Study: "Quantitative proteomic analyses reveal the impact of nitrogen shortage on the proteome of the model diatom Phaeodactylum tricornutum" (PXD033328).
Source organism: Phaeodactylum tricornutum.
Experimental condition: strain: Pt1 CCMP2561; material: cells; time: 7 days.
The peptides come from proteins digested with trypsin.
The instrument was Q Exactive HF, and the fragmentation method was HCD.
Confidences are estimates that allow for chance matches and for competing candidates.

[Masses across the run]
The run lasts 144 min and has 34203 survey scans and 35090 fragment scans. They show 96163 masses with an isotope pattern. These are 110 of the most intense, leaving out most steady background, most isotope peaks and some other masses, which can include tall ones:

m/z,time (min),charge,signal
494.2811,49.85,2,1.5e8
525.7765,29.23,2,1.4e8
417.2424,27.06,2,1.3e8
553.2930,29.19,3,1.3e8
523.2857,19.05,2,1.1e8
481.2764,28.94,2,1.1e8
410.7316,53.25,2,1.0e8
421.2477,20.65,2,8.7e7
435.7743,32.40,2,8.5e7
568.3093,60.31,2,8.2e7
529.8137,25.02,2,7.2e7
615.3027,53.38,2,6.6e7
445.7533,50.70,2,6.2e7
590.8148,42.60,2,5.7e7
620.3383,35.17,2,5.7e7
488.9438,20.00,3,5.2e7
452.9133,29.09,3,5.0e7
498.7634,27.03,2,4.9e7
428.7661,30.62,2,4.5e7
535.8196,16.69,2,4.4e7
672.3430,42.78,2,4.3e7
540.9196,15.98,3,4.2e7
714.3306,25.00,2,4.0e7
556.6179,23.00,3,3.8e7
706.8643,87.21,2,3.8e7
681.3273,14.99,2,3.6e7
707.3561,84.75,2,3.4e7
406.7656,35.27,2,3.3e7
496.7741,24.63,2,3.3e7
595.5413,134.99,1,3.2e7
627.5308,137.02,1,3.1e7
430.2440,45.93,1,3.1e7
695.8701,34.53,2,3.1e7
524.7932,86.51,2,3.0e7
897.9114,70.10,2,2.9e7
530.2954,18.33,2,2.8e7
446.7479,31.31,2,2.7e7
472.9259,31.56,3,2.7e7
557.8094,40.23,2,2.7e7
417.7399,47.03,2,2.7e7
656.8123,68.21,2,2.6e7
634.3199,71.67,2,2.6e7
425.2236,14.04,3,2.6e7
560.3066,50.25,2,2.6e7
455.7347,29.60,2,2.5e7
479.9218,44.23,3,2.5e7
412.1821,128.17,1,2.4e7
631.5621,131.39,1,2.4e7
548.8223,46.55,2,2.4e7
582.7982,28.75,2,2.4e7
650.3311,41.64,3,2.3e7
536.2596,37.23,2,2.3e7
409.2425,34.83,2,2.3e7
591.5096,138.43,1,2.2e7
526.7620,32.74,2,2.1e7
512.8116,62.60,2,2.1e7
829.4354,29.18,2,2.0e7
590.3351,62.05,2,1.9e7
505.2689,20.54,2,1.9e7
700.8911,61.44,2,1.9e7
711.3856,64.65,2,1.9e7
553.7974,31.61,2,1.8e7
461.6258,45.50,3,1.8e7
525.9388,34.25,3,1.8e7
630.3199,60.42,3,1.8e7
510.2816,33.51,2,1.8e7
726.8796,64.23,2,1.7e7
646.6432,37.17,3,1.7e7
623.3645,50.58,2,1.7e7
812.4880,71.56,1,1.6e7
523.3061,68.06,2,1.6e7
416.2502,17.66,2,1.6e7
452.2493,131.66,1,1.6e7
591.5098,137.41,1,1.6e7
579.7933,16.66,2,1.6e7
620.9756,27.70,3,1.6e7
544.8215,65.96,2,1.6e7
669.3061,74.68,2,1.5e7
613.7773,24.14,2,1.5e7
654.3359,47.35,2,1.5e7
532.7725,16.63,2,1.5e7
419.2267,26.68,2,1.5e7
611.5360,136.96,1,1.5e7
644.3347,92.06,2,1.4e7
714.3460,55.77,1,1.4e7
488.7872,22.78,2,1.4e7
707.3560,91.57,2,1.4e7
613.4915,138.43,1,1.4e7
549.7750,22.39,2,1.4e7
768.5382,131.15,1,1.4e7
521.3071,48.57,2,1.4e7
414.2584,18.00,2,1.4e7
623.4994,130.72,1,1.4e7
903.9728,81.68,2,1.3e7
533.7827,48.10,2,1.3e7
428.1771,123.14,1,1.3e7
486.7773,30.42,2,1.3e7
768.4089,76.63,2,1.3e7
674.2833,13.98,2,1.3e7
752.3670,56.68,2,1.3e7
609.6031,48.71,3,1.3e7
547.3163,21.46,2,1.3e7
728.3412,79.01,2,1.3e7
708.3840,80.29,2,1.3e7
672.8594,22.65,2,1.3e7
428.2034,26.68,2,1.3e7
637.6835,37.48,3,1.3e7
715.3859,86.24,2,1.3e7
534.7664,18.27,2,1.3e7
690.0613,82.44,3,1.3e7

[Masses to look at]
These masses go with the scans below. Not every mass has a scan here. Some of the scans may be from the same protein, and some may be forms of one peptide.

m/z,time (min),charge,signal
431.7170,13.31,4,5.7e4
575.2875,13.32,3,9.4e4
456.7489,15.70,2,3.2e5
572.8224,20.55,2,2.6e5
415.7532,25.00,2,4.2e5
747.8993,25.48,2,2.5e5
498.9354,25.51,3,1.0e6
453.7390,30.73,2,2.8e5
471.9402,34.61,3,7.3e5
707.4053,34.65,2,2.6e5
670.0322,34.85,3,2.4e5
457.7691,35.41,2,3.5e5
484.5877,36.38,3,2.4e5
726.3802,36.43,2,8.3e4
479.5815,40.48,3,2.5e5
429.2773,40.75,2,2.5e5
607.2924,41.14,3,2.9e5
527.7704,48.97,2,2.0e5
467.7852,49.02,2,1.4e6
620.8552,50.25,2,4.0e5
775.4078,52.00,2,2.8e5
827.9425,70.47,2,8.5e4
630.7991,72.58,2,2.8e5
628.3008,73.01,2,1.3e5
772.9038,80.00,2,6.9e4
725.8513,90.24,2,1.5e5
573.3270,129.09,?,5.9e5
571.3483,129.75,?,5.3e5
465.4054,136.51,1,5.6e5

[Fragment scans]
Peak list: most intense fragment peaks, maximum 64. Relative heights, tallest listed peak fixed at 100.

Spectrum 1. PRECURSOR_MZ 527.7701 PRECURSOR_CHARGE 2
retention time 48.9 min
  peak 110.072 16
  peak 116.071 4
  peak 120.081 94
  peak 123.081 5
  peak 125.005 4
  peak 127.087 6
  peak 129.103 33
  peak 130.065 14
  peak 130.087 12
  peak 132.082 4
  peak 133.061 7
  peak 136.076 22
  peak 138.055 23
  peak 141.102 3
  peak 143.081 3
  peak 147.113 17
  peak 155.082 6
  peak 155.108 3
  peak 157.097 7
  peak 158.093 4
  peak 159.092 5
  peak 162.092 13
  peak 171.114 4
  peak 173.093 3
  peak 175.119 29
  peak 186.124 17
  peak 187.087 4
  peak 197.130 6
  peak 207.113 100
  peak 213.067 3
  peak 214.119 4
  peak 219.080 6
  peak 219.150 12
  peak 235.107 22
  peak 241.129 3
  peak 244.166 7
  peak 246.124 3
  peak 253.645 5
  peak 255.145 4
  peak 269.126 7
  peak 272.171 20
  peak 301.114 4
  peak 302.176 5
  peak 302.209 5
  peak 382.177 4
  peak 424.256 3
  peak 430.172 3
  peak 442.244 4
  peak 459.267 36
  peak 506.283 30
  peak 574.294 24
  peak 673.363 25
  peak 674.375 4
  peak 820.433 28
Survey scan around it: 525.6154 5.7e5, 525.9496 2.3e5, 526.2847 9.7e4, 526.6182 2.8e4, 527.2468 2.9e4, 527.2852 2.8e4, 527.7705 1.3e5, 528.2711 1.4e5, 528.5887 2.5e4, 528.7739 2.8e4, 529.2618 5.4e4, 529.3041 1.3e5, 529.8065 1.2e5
Top hit: SFFVDNAVR 99%
From: SET domain-containing protein (PTTT1_LOCUS1193, A0A8J9SD01)
Fragment matches:
- 175.119: y1 +R
- 459.267: y4 +NAV
- 574.294: y5 +D
- 673.363: y6 +V
- 820.433: y7 +F
- 235.107: b2 +SF
- 382.177: b3 +F
- 158.093: y1-17
- 442.244: y4-17
- 207.113: a2
- 171.114: int(AV)
- 301.114: int(DNA)
- 120.081: immonium F

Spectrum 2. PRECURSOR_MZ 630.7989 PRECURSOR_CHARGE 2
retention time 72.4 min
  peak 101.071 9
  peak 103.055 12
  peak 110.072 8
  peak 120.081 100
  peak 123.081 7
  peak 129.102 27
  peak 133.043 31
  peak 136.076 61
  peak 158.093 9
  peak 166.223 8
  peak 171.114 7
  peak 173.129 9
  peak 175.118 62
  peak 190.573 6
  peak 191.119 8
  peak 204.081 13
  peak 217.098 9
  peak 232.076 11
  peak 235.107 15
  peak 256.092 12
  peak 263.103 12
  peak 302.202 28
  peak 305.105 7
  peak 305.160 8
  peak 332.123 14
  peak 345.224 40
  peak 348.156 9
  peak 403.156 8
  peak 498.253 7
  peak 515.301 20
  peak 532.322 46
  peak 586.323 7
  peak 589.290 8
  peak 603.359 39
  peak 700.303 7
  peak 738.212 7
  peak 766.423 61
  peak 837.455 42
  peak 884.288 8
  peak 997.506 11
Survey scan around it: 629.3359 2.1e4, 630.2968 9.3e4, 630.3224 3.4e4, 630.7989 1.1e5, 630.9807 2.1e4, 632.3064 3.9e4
Top hit: FDC[Carbamidomethyl]AYAPLFR at M+1 99%
From: GST C-terminal domain-containing protein (PHATRDRAFT_20885, B7G1M7)
Fragment matches:
- 175.118: y1 +R
- 532.322: y4 +PLF
- 603.359: y5 +A
- 766.423: y6 +Y
- 837.455: y7 +A
- 263.103: b2 +FD
- 158.093: y1-17
- 305.160: y2-17
- 515.301: y4-17
- 235.107: a2
- 204.081: int(C[Carbamidomethyl]A-28)
- 232.076: int(C[Carbamidomethyl]A)
- 120.081: immonium F
- 133.043: immonium C(cam)
- 136.076: immonium Y

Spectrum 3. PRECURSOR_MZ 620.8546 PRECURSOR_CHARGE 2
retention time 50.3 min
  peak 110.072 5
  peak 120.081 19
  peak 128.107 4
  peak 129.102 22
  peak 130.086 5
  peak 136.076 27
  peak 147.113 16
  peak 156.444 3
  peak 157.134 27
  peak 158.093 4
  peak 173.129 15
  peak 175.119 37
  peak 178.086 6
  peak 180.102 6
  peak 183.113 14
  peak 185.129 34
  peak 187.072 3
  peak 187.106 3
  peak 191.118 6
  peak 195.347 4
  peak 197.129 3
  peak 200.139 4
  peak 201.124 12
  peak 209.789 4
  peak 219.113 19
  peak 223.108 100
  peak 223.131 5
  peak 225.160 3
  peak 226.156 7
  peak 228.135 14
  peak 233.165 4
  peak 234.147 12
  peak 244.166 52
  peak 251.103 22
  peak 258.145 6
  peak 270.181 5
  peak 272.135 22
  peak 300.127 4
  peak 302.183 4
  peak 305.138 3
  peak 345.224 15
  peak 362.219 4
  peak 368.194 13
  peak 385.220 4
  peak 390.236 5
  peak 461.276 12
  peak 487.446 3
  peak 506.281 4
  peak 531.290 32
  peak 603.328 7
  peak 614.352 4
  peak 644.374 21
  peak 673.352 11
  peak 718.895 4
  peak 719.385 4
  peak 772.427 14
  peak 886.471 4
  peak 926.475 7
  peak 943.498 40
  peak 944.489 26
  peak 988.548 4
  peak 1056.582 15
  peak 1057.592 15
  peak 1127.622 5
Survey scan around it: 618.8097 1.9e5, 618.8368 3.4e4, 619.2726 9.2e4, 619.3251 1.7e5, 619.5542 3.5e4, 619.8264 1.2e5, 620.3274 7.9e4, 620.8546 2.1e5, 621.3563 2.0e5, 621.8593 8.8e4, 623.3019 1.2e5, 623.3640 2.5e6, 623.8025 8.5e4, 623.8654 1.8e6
Top hit: IALGNQLGEGIR 99%
From: Uncharacterized protein (PHATRDRAFT_35224, B7FXX0)
Fragment matches:
- 175.119: y1 +R
- 345.224: y3 +GI
- 531.290: y5 +GE
- 644.374: y6 +L
- 772.427: y7 +Q
- 886.471: y8 +N
- 943.498: y9 +G
- 1056.582: y10 +L
- 1127.622: y11 +A
- 185.129: b2 +IA
- 158.093: y1-17
- 926.475: y9-17
- 157.134: a2
- 1057.592: y10 M+1

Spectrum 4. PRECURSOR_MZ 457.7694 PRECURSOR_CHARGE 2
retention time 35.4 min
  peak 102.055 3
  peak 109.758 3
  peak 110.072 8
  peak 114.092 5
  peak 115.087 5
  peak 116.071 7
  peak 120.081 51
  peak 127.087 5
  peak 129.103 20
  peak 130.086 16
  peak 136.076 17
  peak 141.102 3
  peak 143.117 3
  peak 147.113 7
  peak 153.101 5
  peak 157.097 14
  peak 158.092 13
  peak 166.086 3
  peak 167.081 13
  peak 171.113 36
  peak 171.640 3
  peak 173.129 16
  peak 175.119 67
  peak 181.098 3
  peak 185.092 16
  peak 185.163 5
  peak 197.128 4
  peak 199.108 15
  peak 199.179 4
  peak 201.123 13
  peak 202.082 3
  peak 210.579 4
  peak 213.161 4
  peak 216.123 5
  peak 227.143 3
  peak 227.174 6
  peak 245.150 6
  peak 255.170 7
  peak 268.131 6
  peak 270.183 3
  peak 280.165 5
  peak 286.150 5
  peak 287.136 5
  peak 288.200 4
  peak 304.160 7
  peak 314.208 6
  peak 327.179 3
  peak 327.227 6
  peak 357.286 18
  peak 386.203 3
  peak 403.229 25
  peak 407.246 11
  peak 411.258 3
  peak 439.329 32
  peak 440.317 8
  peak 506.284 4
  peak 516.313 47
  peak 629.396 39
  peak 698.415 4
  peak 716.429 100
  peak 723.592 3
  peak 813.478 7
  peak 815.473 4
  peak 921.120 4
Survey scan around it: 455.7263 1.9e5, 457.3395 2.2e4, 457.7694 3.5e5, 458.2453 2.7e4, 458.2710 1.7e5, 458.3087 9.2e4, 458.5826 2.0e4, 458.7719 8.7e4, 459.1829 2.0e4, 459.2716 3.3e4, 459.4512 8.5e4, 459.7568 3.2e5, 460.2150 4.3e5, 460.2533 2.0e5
Top hit: TPSLLVER 99%
From: PRA1 family protein (PHATRDRAFT_46321, B7G0T9)
Fragment matches:
- 175.119: y1 +R
- 304.160: y2 +E
- 403.229: y3 +V
- 516.313: y4 +L
- 629.396: y5 +L
- 716.429: y6 +S
- 813.478: y7 +P
- 407.246: y7^2+
- 199.108: b2 +TP
- 158.092: y1-17
- 286.150: y2-18
- 287.136: y2-17
- 386.203: y3-17
- 698.415: y6-18
- 181.098: b2-18
- 268.131: b3-18
- 171.113: a2
- 157.097: int(PS-28)
- 167.081: int(PS-18)
- 173.129: int(SL-28)
- 185.092: int(PS)
- 185.163: int(LV-28)
- 199.179: int(LL-28)
- 201.123: int(SL)
- 213.161: int(LV)
- 227.174: int(LL)
- 314.208: int(SLL)
- 411.258: int(PSLL)
- 102.055: immonium E

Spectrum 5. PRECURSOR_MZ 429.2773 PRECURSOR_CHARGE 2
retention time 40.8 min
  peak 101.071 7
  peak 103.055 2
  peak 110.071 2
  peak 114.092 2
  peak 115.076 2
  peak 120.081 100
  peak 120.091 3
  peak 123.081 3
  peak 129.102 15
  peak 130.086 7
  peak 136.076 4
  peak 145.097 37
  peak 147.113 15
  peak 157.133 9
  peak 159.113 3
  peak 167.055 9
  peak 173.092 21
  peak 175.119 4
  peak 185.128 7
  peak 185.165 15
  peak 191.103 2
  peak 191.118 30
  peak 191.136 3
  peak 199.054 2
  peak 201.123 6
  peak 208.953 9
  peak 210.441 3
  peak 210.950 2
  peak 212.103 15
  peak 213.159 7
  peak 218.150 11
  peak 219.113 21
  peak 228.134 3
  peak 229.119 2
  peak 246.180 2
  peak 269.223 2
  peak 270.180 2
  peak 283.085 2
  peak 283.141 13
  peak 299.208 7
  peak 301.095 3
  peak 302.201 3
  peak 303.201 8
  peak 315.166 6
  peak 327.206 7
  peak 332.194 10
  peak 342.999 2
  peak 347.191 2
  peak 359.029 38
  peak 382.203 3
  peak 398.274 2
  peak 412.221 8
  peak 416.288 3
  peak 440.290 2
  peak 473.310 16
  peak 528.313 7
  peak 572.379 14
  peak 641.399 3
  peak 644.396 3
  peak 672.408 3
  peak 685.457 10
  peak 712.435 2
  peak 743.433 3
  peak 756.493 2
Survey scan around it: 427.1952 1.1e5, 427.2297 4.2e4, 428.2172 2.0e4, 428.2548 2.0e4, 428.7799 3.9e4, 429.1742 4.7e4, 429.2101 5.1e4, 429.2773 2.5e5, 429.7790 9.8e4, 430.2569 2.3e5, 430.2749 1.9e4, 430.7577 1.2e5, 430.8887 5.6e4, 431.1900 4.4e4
Top hit: TALVGLGVK 99%
From: GrpE protein, HSP90 cofactor, chloroplast targeted (GrpE, B7S4A8)
Fragment matches:
- 147.113: y1 +K
- 246.180: y2 +V
- 303.201: y3 +G
- 416.288: y4 +L
- 473.310: y5 +G
- 572.379: y6 +V
- 685.457: y7 +L
- 756.493: y8 +A
- 173.092: b2 +TA
- 129.102: y1-18
- 130.086: y1-17
- 398.274: y4-18
- 145.097: a2
- 228.134: int(GLG)
- 270.180: int(LVG)

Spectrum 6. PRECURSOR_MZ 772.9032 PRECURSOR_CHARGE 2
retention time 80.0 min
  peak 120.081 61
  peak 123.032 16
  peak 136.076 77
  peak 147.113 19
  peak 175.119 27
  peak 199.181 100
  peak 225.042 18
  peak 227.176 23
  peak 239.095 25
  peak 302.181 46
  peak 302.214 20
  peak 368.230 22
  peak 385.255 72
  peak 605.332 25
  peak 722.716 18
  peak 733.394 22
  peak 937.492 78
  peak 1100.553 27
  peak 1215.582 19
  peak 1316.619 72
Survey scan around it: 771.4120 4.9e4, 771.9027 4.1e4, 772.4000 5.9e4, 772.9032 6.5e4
Top hit: LLTDYGFQGYPLR at M+2 99%
From: NADH dehydrogenase subunit 9-ribosomal protein S14 fusion protein (nad9-rps14, A0A6G7IVZ7)
Fragment matches:
- 175.119: y1 +R
- 385.255: y3 +PL
- 605.332: y5 +GY
- 733.394: y6 +Q
- 937.492: y8 +GF
- 1100.553: y9 +Y
- 1215.582: y10 +D
- 1316.619: y11 +T
- 227.176: b2 +LL
- 368.230: y3-17
- 199.181: a2
- 120.081: immonium F
- 136.076: immonium Y

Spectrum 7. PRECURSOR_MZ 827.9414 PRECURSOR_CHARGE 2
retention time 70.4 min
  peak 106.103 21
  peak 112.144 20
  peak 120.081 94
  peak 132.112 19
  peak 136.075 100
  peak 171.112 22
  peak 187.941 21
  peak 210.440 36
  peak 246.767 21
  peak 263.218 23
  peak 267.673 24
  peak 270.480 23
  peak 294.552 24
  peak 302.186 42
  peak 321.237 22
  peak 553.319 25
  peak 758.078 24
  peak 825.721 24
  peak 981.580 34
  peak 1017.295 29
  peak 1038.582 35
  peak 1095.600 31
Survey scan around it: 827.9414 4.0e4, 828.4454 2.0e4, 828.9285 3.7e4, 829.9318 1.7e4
Top hit: GLASGSSGGPPEVSALLR 60%
From: Mitotic spindle assembly checkpoint protein (Pt-MAD1, B7G3F6), if the peptide is right
Fragment matches:
- 981.580: y9
- 1038.582: y10 +G
- 1095.600: y11 +G
- 171.112: b2 +GL

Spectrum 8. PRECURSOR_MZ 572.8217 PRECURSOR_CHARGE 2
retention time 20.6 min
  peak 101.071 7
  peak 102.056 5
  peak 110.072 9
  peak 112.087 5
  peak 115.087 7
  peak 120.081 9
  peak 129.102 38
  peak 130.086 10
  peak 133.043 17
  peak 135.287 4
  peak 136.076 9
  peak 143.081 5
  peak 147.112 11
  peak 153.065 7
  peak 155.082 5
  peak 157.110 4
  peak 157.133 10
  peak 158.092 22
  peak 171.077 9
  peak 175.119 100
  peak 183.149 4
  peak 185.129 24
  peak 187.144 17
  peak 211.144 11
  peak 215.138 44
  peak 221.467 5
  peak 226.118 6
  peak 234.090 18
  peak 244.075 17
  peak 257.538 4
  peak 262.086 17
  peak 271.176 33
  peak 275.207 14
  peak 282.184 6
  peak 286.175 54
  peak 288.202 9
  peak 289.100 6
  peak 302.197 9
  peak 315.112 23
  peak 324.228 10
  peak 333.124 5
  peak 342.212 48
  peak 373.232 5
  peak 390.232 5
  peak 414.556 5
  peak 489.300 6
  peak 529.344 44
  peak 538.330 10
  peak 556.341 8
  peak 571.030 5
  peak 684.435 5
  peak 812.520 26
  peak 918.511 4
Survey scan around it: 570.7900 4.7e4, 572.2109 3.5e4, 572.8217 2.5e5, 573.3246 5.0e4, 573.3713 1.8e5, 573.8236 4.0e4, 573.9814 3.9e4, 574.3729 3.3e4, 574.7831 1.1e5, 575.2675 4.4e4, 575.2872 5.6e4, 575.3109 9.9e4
Top hit: C[Carbamidomethyl]TAPLLVDKK 99%
From: GST C-terminal domain-containing protein (PHATRDRAFT_20885, B7G1M7)
Fragment matches:
- 147.112: y1 +K
- 275.207: y2 +K
- 390.232: y3 +D
- 489.300: y4 +V
- 812.520: y7 +PLL
- 262.086: b2 +C[Carbamidomethyl]T
- 333.124: b3 +A
- 129.102: y1-18
- 130.086: y1-17
- 244.075: b2-18
- 315.112: b3-18
- 133.043: a1
- 234.090: a2
- 324.228: int(PLL)

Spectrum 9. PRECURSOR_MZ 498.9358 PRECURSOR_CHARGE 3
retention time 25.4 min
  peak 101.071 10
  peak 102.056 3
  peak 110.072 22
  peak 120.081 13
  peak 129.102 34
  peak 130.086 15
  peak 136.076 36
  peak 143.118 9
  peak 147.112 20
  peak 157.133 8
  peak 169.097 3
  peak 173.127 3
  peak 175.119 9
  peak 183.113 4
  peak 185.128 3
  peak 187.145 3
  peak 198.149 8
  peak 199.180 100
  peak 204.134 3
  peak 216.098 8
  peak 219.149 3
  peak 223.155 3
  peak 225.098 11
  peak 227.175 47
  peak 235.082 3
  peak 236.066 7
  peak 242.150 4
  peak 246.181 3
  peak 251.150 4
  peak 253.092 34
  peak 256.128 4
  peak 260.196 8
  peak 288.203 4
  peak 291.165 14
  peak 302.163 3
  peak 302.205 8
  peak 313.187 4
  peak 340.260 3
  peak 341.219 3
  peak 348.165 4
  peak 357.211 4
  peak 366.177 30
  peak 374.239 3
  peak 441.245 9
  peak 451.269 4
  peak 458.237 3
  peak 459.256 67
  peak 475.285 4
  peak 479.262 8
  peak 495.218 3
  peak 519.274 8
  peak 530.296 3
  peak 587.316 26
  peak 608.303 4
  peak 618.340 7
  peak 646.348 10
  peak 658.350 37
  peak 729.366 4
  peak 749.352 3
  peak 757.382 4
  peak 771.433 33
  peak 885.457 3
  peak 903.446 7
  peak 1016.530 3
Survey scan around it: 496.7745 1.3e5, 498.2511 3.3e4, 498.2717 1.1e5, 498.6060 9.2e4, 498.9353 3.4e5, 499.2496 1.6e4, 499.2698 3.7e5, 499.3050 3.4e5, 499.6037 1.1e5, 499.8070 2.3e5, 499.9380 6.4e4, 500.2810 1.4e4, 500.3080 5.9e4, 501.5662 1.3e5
Top hit: LIDHLEQGNTNLK 99%
From: RNA helicase (PHATRDRAFT_17862, B7FQS8)
Fragment matches:
- 147.112: y1 +K
- 260.196: y2 +L
- 374.239: y3 +N
- 475.285: y4 +T
- 646.348: y6 +GN
- 903.446: y8 +EQ
- 1016.530: y9 +L
- 227.175: b2 +LI
- 479.262: b4 +DH
- 129.102: y1-18
- 130.086: y1-17
- 357.211: y3-17
- 757.382: y7-17
- 199.180: a2
- 366.177: int(IDH)
- 495.218: int(DHLE)
- 101.071: immonium Q
- 102.056: immonium E
- 110.072: immonium H

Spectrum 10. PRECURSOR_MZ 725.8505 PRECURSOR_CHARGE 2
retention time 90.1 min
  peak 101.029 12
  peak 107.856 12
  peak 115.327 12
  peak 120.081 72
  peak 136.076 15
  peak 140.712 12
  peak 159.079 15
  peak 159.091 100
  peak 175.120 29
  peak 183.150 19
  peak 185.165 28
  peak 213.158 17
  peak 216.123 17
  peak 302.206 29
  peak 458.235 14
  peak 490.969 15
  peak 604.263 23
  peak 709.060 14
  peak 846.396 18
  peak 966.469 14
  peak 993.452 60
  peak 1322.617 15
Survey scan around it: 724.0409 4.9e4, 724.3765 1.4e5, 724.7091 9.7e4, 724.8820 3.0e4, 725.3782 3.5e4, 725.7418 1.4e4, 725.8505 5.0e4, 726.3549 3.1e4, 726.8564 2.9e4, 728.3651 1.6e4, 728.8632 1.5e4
Top hit: TGLWFEIGDDAAR 90%
From: DUF6824 domain-containing protein (PTTT1_LOCUS44159, A0A8J9SGQ0)
Fragment matches:
- 175.120: y1 +R
- 604.263: y6
- 846.396: y8 +EI
- 993.452: y9 +F
- 159.079: b2 +TG
- 458.235: b4 +LW
- 120.081: immonium F
- 159.091: immonium W

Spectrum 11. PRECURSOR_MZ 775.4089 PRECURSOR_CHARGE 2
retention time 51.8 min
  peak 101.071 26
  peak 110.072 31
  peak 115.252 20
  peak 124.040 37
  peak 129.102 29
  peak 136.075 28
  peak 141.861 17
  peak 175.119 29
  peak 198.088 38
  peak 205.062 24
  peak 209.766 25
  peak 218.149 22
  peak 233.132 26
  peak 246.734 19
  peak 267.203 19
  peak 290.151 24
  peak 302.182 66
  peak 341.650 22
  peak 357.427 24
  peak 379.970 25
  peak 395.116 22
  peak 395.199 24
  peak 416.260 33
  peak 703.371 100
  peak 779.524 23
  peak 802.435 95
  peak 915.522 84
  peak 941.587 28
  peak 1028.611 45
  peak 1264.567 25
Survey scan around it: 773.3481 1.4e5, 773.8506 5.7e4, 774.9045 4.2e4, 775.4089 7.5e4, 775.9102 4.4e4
Top hit: GM[Oxidation]QSTLLVATDVAAR at M+1 99%
From: RNA helicase (PHATRDRAFT_17862, B7FQS8)
Fragment matches:
- 175.119: y1 +R
- 416.260: y4 +VAA
- 703.371: y7 +ATD
- 802.435: y8 +V
- 915.522: y9 +L
- 1028.611: y10 +L
- 205.062: b2 +GM[Oxidation]
- 101.071: immonium Q

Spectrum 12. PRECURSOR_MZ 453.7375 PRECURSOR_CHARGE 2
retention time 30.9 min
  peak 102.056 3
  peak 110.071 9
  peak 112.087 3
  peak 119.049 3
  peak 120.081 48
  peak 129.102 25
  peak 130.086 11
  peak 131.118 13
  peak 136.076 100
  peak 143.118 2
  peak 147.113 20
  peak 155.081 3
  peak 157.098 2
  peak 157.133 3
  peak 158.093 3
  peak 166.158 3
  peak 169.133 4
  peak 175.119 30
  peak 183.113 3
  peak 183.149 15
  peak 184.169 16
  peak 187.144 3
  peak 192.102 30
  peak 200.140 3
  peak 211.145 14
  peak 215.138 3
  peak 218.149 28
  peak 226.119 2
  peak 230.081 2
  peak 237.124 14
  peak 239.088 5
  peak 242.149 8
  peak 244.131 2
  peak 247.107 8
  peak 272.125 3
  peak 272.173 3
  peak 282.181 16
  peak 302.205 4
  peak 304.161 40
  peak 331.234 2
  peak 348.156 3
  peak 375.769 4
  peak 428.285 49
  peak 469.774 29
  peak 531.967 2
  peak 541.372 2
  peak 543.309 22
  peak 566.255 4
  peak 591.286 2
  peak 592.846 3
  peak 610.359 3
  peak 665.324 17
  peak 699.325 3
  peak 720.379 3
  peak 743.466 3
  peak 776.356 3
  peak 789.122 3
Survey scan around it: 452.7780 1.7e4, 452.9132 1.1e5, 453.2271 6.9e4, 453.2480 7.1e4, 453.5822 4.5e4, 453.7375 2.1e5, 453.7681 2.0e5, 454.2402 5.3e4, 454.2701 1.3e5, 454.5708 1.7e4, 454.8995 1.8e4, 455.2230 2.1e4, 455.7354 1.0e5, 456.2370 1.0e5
Top hit: IQVFDER 85%
From: C2 domain-containing protein (PTTT1_LOCUS14182, A0A8J9SZX3)
Fragment matches:
- 175.119: y1 +R
- 304.161: y2 +E
- 566.255: y4 +FD
- 665.324: y5 +V
- 242.149: b2 +IQ
- 158.093: y1-17
- 776.356: y6-17
- 102.056: immonium E
- 112.087: immonium R-17
- 120.081: immonium F

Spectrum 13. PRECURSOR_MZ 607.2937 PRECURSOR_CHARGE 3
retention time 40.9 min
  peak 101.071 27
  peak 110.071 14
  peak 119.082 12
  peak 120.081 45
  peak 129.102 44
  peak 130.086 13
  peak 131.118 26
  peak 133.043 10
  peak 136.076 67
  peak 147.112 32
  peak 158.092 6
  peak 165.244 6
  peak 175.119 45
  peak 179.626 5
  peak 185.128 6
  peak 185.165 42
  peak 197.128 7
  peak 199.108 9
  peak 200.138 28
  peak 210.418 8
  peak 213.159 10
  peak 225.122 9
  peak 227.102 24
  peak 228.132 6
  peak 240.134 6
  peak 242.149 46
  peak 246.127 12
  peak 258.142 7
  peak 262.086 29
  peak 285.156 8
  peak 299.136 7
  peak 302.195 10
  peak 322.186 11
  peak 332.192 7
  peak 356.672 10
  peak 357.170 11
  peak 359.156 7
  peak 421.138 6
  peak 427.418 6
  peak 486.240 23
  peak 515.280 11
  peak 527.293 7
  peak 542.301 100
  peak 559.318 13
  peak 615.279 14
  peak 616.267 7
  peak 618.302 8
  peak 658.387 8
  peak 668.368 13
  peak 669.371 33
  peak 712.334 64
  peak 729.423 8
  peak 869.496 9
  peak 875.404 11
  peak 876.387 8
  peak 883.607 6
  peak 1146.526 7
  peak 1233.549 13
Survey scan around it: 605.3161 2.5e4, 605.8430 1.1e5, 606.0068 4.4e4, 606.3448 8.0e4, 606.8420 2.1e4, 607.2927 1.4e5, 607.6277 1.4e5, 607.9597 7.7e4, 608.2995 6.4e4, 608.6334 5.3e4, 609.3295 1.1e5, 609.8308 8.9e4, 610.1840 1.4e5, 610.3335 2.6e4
Top hit: VLTC[Carbamidomethyl]ISGVDYPESSHR 99%
From: NADH dehydrogenase subunit 9-ribosomal protein S14 fusion protein (nad9-rps14, A0A6G7IVZ7)
Fragment matches:
- 175.119: y1 +R
- 486.240: y4 +SSH
- 615.279: y5 +E
- 712.334: y6 +P
- 356.672: y6^2+
- 875.404: y7 +Y
- 1146.526: y10 +GVD
- 1233.549: y11 +S
- 213.159: b2 +VL
- 158.092: y1-17
- 299.136: y5-18^2+
- 185.165: a2
- 359.156: int(SGVD)
- 110.071: immonium H
- 133.043: immonium C(cam)
- 136.076: immonium Y

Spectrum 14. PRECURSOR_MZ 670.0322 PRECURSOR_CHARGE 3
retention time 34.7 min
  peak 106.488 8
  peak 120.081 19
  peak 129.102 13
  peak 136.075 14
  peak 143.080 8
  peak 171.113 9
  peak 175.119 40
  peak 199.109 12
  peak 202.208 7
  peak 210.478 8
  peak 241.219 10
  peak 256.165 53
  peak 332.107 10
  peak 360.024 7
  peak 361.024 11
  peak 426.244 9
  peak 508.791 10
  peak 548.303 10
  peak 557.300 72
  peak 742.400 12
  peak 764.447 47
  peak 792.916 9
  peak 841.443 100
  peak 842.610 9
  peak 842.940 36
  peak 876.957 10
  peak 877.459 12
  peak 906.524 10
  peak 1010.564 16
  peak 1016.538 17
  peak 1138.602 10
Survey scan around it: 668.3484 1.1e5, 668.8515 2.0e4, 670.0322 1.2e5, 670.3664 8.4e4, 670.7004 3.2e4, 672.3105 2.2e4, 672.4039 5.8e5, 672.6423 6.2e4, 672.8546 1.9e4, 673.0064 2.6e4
Top hit: AALAPTTSERPSVTTVGPPR 90%
From: Uncharacterized protein (PTTT1_LOCUS46643, A0A8J9TE48)
Fragment matches:
- 175.119: y1 +R
- 426.244: y4 +GPP
- 1010.564: y10
- 792.916: y15^2+
- 841.443: y16^2+ +P
- 876.957: y17^2+ +A
- 143.080: b2 +AA
- 256.165: b3 +L
- 548.303: b11^2+
- 742.400: b15^2+
- 171.113: int(PT-28)
- 199.109: int(PT)
- 877.459: y17^2+ M+1

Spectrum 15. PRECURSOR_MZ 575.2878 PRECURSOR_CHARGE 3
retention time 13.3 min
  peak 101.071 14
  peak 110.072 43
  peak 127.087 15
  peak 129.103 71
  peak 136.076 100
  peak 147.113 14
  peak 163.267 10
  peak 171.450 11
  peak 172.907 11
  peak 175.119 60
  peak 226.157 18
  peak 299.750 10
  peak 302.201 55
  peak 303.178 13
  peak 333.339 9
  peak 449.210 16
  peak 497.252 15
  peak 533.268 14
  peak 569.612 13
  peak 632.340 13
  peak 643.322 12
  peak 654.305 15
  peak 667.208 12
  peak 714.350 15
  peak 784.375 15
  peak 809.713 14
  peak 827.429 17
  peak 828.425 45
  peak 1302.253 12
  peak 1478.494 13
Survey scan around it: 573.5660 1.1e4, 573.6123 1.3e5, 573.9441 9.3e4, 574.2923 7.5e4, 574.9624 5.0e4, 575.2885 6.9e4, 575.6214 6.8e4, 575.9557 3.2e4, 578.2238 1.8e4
Top hit: RPAADRDDIAEGGPQR 90%
From: RING-type domain-containing protein (PHATRDRAFT_49243, B7G9Z0)
Fragment matches:
- 175.119: y1 +R
- 303.178: y2 +Q
- 643.322: y6
- 714.350: y7 +A
- 827.429: y8 +I
- 784.375: y15^2+
- 449.210: b8^2+
- 497.252: y5-17
- 654.305: b13-17^2+
- 569.612: p-17^3+
- 101.071: immonium Q

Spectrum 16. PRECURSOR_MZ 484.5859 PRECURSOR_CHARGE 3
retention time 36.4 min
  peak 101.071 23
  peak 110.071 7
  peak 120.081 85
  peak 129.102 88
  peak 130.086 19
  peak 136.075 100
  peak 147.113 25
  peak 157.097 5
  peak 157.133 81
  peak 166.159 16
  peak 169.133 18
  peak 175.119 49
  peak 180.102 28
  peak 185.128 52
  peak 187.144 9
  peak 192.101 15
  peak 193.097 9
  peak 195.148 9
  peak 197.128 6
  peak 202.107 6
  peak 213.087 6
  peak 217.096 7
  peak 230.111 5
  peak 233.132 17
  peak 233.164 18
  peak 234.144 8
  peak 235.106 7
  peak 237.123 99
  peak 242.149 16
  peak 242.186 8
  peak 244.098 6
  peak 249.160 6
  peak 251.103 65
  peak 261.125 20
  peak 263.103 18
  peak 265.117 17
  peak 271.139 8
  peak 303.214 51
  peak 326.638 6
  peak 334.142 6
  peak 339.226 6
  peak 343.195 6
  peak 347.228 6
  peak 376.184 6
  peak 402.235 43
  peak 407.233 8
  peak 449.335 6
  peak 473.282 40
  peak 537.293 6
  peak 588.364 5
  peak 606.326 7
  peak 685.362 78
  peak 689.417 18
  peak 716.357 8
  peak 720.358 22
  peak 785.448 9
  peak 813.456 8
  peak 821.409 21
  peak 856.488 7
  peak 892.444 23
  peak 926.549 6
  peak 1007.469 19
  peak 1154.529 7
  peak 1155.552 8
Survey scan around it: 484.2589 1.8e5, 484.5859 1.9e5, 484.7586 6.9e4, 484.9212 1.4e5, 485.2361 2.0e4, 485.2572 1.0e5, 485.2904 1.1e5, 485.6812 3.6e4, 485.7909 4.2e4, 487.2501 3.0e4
Top hit: IAIFDATNSTDKR 99%
From: 6-phosphofructo-2-kinase domain-containing protein (PHATRDRAFT_8706, B7FQZ7)
Fragment matches:
- 175.119: y1 +R
- 303.214: y2 +K
- 606.326: y5 +STD
- 720.358: y6 +N
- 821.409: y7 +T
- 892.444: y8 +A
- 1007.469: y9 +D
- 1154.529: y10 +F
- 185.128: b2 +IA
- 157.133: a2
- 376.184: int(IFD)
- 120.081: immonium F

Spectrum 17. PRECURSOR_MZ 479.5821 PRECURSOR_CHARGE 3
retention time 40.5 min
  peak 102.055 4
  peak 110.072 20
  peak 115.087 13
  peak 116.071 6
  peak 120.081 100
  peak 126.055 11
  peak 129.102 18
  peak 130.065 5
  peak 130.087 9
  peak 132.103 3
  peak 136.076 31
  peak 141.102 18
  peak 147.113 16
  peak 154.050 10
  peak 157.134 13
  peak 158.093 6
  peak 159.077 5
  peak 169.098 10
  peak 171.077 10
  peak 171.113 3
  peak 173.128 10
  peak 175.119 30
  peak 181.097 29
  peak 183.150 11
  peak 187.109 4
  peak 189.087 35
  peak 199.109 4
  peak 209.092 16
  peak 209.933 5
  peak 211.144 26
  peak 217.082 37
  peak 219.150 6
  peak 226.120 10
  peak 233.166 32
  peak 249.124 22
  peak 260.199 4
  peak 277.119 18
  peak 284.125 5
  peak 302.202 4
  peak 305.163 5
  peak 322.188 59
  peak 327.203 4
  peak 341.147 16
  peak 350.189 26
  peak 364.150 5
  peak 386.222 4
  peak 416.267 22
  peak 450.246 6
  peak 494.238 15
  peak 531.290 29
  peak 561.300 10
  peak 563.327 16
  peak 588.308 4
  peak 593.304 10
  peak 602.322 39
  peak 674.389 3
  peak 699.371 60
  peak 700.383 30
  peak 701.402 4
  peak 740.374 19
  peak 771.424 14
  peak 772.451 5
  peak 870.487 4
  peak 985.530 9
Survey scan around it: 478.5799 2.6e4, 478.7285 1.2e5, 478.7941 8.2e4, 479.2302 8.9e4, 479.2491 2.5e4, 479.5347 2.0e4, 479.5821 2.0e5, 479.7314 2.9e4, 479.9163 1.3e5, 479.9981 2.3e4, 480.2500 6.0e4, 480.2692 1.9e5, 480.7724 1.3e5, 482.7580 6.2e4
Top hit: EPPQDVAHLQFR 99%
From: Uncharacterized protein (PHATRDRAFT_35224, B7FXX0)
Fragment matches:
- 175.119: y1 +R
- 322.188: y2 +F
- 450.246: y3 +Q
- 563.327: y4 +L
- 700.383: y5 +H
- 771.424: y6 +A
- 386.222: y6^2+
- 870.487: y7 +V
- 985.530: y8 +D
- 158.093: y1-17
- 305.163: y2-17
- 209.092: b2-18
- 102.055: a1
- 199.109: a2
- 341.147: int(PQD)
- 110.072: immonium H
- 120.081: immonium F

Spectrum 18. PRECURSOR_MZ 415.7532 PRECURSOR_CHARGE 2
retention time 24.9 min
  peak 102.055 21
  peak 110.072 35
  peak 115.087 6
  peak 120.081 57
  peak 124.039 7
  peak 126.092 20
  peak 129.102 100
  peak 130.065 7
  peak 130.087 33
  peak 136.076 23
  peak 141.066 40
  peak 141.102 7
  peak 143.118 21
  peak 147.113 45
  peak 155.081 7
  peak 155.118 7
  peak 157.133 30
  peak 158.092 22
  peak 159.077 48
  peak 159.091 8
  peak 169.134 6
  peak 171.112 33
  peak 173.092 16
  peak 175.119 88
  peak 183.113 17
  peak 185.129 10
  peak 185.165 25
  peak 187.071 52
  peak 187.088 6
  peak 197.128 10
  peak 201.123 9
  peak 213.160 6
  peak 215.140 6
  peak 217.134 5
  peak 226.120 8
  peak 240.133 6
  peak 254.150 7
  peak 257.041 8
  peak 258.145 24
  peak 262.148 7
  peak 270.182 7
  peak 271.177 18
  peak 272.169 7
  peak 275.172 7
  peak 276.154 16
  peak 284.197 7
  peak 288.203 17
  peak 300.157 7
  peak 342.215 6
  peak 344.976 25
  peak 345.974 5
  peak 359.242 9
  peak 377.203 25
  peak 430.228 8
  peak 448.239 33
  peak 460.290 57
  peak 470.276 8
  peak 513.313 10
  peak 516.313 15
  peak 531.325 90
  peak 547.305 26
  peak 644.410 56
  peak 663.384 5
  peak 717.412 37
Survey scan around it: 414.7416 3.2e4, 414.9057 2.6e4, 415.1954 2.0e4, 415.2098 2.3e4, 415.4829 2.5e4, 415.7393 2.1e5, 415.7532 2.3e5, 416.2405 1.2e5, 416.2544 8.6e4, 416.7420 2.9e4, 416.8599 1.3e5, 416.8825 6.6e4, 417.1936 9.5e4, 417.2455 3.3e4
Top hit: LGLVATEK 99%
From: SET domain-containing protein (PTTT1_LOCUS1193, A0A8J9SD01)
Fragment matches:
- 147.113: y1 +K
- 276.154: y2 +E
- 377.203: y3 +T
- 448.239: y4 +A
- 547.305: y5 +V
- 717.412: y7 +GL
- 171.112: b2 +LG
- 284.197: b3 +L
- 129.102: y1-18
- 130.087: y1-17
- 258.145: y2-18
- 430.228: y4-18
- 143.118: a2
- 270.182: int(GLV)
- 102.055: immonium E

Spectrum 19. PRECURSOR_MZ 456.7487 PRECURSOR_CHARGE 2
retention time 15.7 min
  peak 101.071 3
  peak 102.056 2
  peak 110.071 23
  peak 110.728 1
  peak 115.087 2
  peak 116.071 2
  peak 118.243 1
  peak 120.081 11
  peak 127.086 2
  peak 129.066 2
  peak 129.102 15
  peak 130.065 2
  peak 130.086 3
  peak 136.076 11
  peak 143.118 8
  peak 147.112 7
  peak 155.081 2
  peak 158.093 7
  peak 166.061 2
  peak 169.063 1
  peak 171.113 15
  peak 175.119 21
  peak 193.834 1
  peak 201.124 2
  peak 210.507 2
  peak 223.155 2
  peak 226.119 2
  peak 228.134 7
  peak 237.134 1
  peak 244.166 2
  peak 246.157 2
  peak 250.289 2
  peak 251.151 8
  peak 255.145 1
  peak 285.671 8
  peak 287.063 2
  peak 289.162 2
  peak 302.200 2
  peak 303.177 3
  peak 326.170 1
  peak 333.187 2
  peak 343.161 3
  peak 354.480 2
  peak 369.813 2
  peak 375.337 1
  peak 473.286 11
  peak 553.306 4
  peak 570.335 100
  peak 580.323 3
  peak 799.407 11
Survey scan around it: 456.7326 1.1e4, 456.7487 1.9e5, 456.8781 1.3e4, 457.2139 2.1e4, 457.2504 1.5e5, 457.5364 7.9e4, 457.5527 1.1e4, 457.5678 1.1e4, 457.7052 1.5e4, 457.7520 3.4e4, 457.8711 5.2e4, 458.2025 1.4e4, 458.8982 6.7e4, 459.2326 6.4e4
Top hit: LGGDPGIQR 99%
From: GST C-terminal domain-containing protein (PHATRDRAFT_20885, B7G1M7)
Fragment matches:
- 175.119: y1 +R
- 303.177: y2 +Q
- 473.286: y4 +GI
- 570.335: y5 +P
- 285.671: y5^2+
- 799.407: y8 +GGD
- 171.113: b2 +LG
- 228.134: b3 +G
- 343.161: b4 +D
- 158.093: y1-17
- 553.306: y5-17
- 143.118: a2
- 127.086: int(PG-28)
- 155.081: int(PG)
- 101.071: immonium Q

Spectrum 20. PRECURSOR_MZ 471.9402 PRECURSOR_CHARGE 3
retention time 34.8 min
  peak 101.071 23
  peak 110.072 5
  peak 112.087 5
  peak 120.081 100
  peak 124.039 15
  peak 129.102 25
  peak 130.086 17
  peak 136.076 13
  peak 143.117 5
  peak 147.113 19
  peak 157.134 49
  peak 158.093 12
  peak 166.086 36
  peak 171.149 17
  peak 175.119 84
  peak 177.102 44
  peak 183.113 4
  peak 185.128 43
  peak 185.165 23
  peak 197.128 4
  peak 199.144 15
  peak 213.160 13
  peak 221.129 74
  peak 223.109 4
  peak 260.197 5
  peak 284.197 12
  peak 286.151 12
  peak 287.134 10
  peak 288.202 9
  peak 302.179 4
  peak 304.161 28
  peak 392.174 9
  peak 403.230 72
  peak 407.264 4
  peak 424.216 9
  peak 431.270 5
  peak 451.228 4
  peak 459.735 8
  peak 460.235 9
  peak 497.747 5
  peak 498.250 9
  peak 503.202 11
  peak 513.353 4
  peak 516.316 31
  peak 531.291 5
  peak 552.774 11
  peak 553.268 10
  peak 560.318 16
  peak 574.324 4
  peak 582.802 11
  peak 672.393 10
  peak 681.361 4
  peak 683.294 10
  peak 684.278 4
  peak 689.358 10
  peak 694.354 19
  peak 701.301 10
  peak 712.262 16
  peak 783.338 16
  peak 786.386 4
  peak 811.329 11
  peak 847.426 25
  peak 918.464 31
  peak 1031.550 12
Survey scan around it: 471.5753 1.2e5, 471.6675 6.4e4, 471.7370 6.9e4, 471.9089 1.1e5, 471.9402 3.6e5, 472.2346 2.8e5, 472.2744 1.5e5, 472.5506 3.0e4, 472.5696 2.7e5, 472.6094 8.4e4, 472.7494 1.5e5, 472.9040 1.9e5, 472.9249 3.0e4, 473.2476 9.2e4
Top hit: ALVVLAGTEEAGKR 99%
From: Uncharacterized protein (PTTT1_LOCUS676, A0A8J9X0I9)
Fragment matches:
- 175.119: y1 +R
- 431.270: y4 +AGK
- 560.318: y5 +E
- 689.358: y6 +E
- 847.426: y8 +GT
- 424.216: y8^2+
- 918.464: y9 +A
- 459.735: y9^2+
- 1031.550: y10 +L
- 185.128: b2 +AL
- 284.197: b3 +V
- 158.093: y1-17
- 157.134: a2
- 112.087: immonium R-17
- 460.235: y9^2+ M+1

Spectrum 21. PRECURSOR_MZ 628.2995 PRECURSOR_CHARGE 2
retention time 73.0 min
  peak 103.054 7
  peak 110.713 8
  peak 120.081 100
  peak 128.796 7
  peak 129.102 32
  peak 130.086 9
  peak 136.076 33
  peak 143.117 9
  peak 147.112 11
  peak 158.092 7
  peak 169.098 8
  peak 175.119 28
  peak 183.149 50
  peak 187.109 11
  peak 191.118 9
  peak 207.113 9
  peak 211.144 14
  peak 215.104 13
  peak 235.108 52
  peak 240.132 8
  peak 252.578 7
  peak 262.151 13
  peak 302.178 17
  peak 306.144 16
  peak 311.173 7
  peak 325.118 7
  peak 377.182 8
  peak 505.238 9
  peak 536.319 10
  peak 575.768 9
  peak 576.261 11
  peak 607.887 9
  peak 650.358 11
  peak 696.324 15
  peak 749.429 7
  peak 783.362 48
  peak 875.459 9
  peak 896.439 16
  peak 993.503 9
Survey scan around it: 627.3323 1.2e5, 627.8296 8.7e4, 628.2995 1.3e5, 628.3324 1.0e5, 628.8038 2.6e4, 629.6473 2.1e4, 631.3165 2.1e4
Top hit: DFPLSGFTESR 99%
From: NADH dehydrogenase subunit 9-ribosomal protein S14 fusion protein (nad9-rps14, A0A6G7IVZ7)
Fragment matches:
- 175.119: y1 +R
- 262.151: y2 +S
- 696.324: y6
- 783.362: y7 +S
- 896.439: y8 +L
- 993.503: y9 +P
- 158.092: y1-17
- 235.108: a2
- 183.149: int(PL-28)
- 211.144: int(PL)
- 306.144: int(GFT)
- 120.081: immonium F

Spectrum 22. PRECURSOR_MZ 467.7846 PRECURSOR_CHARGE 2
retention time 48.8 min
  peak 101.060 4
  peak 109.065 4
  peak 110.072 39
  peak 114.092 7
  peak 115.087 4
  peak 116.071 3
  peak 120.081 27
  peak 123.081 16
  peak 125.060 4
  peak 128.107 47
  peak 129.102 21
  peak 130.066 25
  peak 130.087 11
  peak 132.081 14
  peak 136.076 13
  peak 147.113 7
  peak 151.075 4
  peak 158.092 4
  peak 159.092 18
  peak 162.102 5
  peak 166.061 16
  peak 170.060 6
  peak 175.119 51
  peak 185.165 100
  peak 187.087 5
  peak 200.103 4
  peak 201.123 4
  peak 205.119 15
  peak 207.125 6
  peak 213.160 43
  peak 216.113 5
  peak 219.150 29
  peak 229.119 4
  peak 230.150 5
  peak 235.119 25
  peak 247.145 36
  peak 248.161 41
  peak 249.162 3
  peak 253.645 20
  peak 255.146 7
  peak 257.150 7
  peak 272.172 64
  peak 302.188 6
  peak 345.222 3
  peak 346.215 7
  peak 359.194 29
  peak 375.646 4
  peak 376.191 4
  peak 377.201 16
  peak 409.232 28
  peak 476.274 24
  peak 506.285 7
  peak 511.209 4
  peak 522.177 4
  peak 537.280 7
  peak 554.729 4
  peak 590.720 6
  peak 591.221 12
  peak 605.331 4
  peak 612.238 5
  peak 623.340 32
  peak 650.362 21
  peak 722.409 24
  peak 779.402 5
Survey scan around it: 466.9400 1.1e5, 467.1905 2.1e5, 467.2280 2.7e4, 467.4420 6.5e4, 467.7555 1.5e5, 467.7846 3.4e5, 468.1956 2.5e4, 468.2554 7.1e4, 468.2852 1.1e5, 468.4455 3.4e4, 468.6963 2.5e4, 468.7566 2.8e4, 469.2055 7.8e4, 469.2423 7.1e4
Top hit: VLVFVETK 99%
From: RNA helicase (PHATRDRAFT_17862, B7FQS8)
Fragment matches:
- 147.113: y1 +K
- 248.161: y2 +T
- 377.201: y3 +E
- 476.274: y4 +V
- 623.340: y5 +F
- 722.409: y6 +V
- 213.160: b2 +VL
- 129.102: y1-18
- 130.087: y1-17
- 230.150: y2-18
- 359.194: y3-18
- 605.331: y5-18
- 185.165: a2
- 346.215: int(VFV)
- 120.081: immonium F

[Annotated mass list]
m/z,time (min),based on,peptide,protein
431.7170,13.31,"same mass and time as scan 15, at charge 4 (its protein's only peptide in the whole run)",RPAADRDDIAEGGPQR,RING-type domain-containing protein (B7G9Z0) (rests on one peptide)
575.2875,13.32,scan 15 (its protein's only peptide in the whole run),RPAADRDDIAEGGPQR,RING-type domain-containing protein (B7G9Z0) (rests on one peptide)
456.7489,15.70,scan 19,LGGDPGIQR,GST C-terminal domain-containing protein (B7G1M7)
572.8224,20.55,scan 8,C[Carbamidomethyl]TAPLLVDKK,GST C-terminal domain-containing protein (B7G1M7)
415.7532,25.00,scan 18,LGLVATEK,SET domain-containing protein (A0A8J9SD01)
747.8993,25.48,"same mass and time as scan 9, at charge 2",LIDHLEQGNTNLK,RNA helicase (B7FQS8)
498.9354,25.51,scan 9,LIDHLEQGNTNLK,RNA helicase (B7FQS8)
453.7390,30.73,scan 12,IQVFDER,C2 domain-containing protein (A0A8J9SZX3)
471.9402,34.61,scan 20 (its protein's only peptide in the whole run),ALVVLAGTEEAGKR,Uncharacterized protein (A0A8J9X0I9) (rests on one peptide)
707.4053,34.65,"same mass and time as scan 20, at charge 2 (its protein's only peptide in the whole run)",ALVVLAGTEEAGKR,Uncharacterized protein (A0A8J9X0I9) (rests on one peptide)
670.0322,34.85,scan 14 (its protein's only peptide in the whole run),AALAPTTSERPSVTTVGPPR,Uncharacterized protein (A0A8J9TE48) (rests on one peptide)
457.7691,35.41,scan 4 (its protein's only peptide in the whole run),TPSLLVER,PRA1 family protein (B7G0T9) (rests on one peptide)
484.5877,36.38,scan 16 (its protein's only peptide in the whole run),IAIFDATNSTDKR,6-phosphofructo-2-kinase domain-containing protein (B7FQZ7) (rests on one peptide)
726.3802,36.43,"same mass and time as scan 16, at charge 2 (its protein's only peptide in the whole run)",IAIFDATNSTDKR,6-phosphofructo-2-kinase domain-containing protein (B7FQZ7) (rests on one peptide)
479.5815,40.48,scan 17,EPPQDVAHLQFR,Uncharacterized protein (B7FXX0)
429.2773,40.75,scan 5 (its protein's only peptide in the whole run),TALVGLGVK,GrpE (rests on one peptide)
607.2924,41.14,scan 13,VLTC[Carbamidomethyl]ISGVDYPESSHR,nad9-rps14
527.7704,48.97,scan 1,SFFVDNAVR,SET domain-containing protein (A0A8J9SD01)
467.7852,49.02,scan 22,VLVFVETK,RNA helicase (B7FQS8)
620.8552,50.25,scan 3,IALGNQLGEGIR,Uncharacterized protein (B7FXX0)
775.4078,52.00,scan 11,GM[Oxidation]QSTLLVATDVAAR at M+1,RNA helicase (B7FQS8)
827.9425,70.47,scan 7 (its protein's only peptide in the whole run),GLASGSSGGPPEVSALLR (uncertain),"Pt-MAD1, if the peptide is right (rests on one peptide)"
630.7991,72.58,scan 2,FDC[Carbamidomethyl]AYAPLFR at M+1,GST C-terminal domain-containing protein (B7G1M7)
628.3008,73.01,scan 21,DFPLSGFTESR,nad9-rps14
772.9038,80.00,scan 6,LLTDYGFQGYPLR at M+2,nad9-rps14
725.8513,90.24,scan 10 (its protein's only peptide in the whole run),TGLWFEIGDDAAR,DUF6824 domain-containing protein (A0A8J9SGQ0) (rests on one peptide)
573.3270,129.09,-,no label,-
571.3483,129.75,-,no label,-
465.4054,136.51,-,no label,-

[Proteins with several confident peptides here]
- Scans 1 and 18: 2 peptides of SET domain-containing protein (PTTT1_LOCUS1193, A0A8J9SD01). These scans cover residues 84-91 and 259-267 of its 531 residues.
- Scans 2, 8 and 19: 3 peptides of GST C-terminal domain-containing protein (PHATRDRAFT_20885, B7G1M7). These scans cover residues 202-211, 232-240 and 322-331 of its 398 residues.
- Scans 3 and 17: 2 peptides of Uncharacterized protein (PHATRDRAFT_35224, B7FXX0). These scans cover residues 153-164 and 187-198 of its 269 residues.
- Scans 6, 13 and 21: 3 peptides of NADH dehydrogenase subunit 9-ribosomal protein S14 fusion protein (nad9-rps14, A0A6G7IVZ7). These scans cover residues 50-65, 127-139 and 141-151 of its 284 residues.
- Scans 9, 11 and 22: 3 peptides of RNA helicase (PHATRDRAFT_17862, B7FQS8). These scans cover residues 264-276, 379-386 and 424-438 of its 529 residues.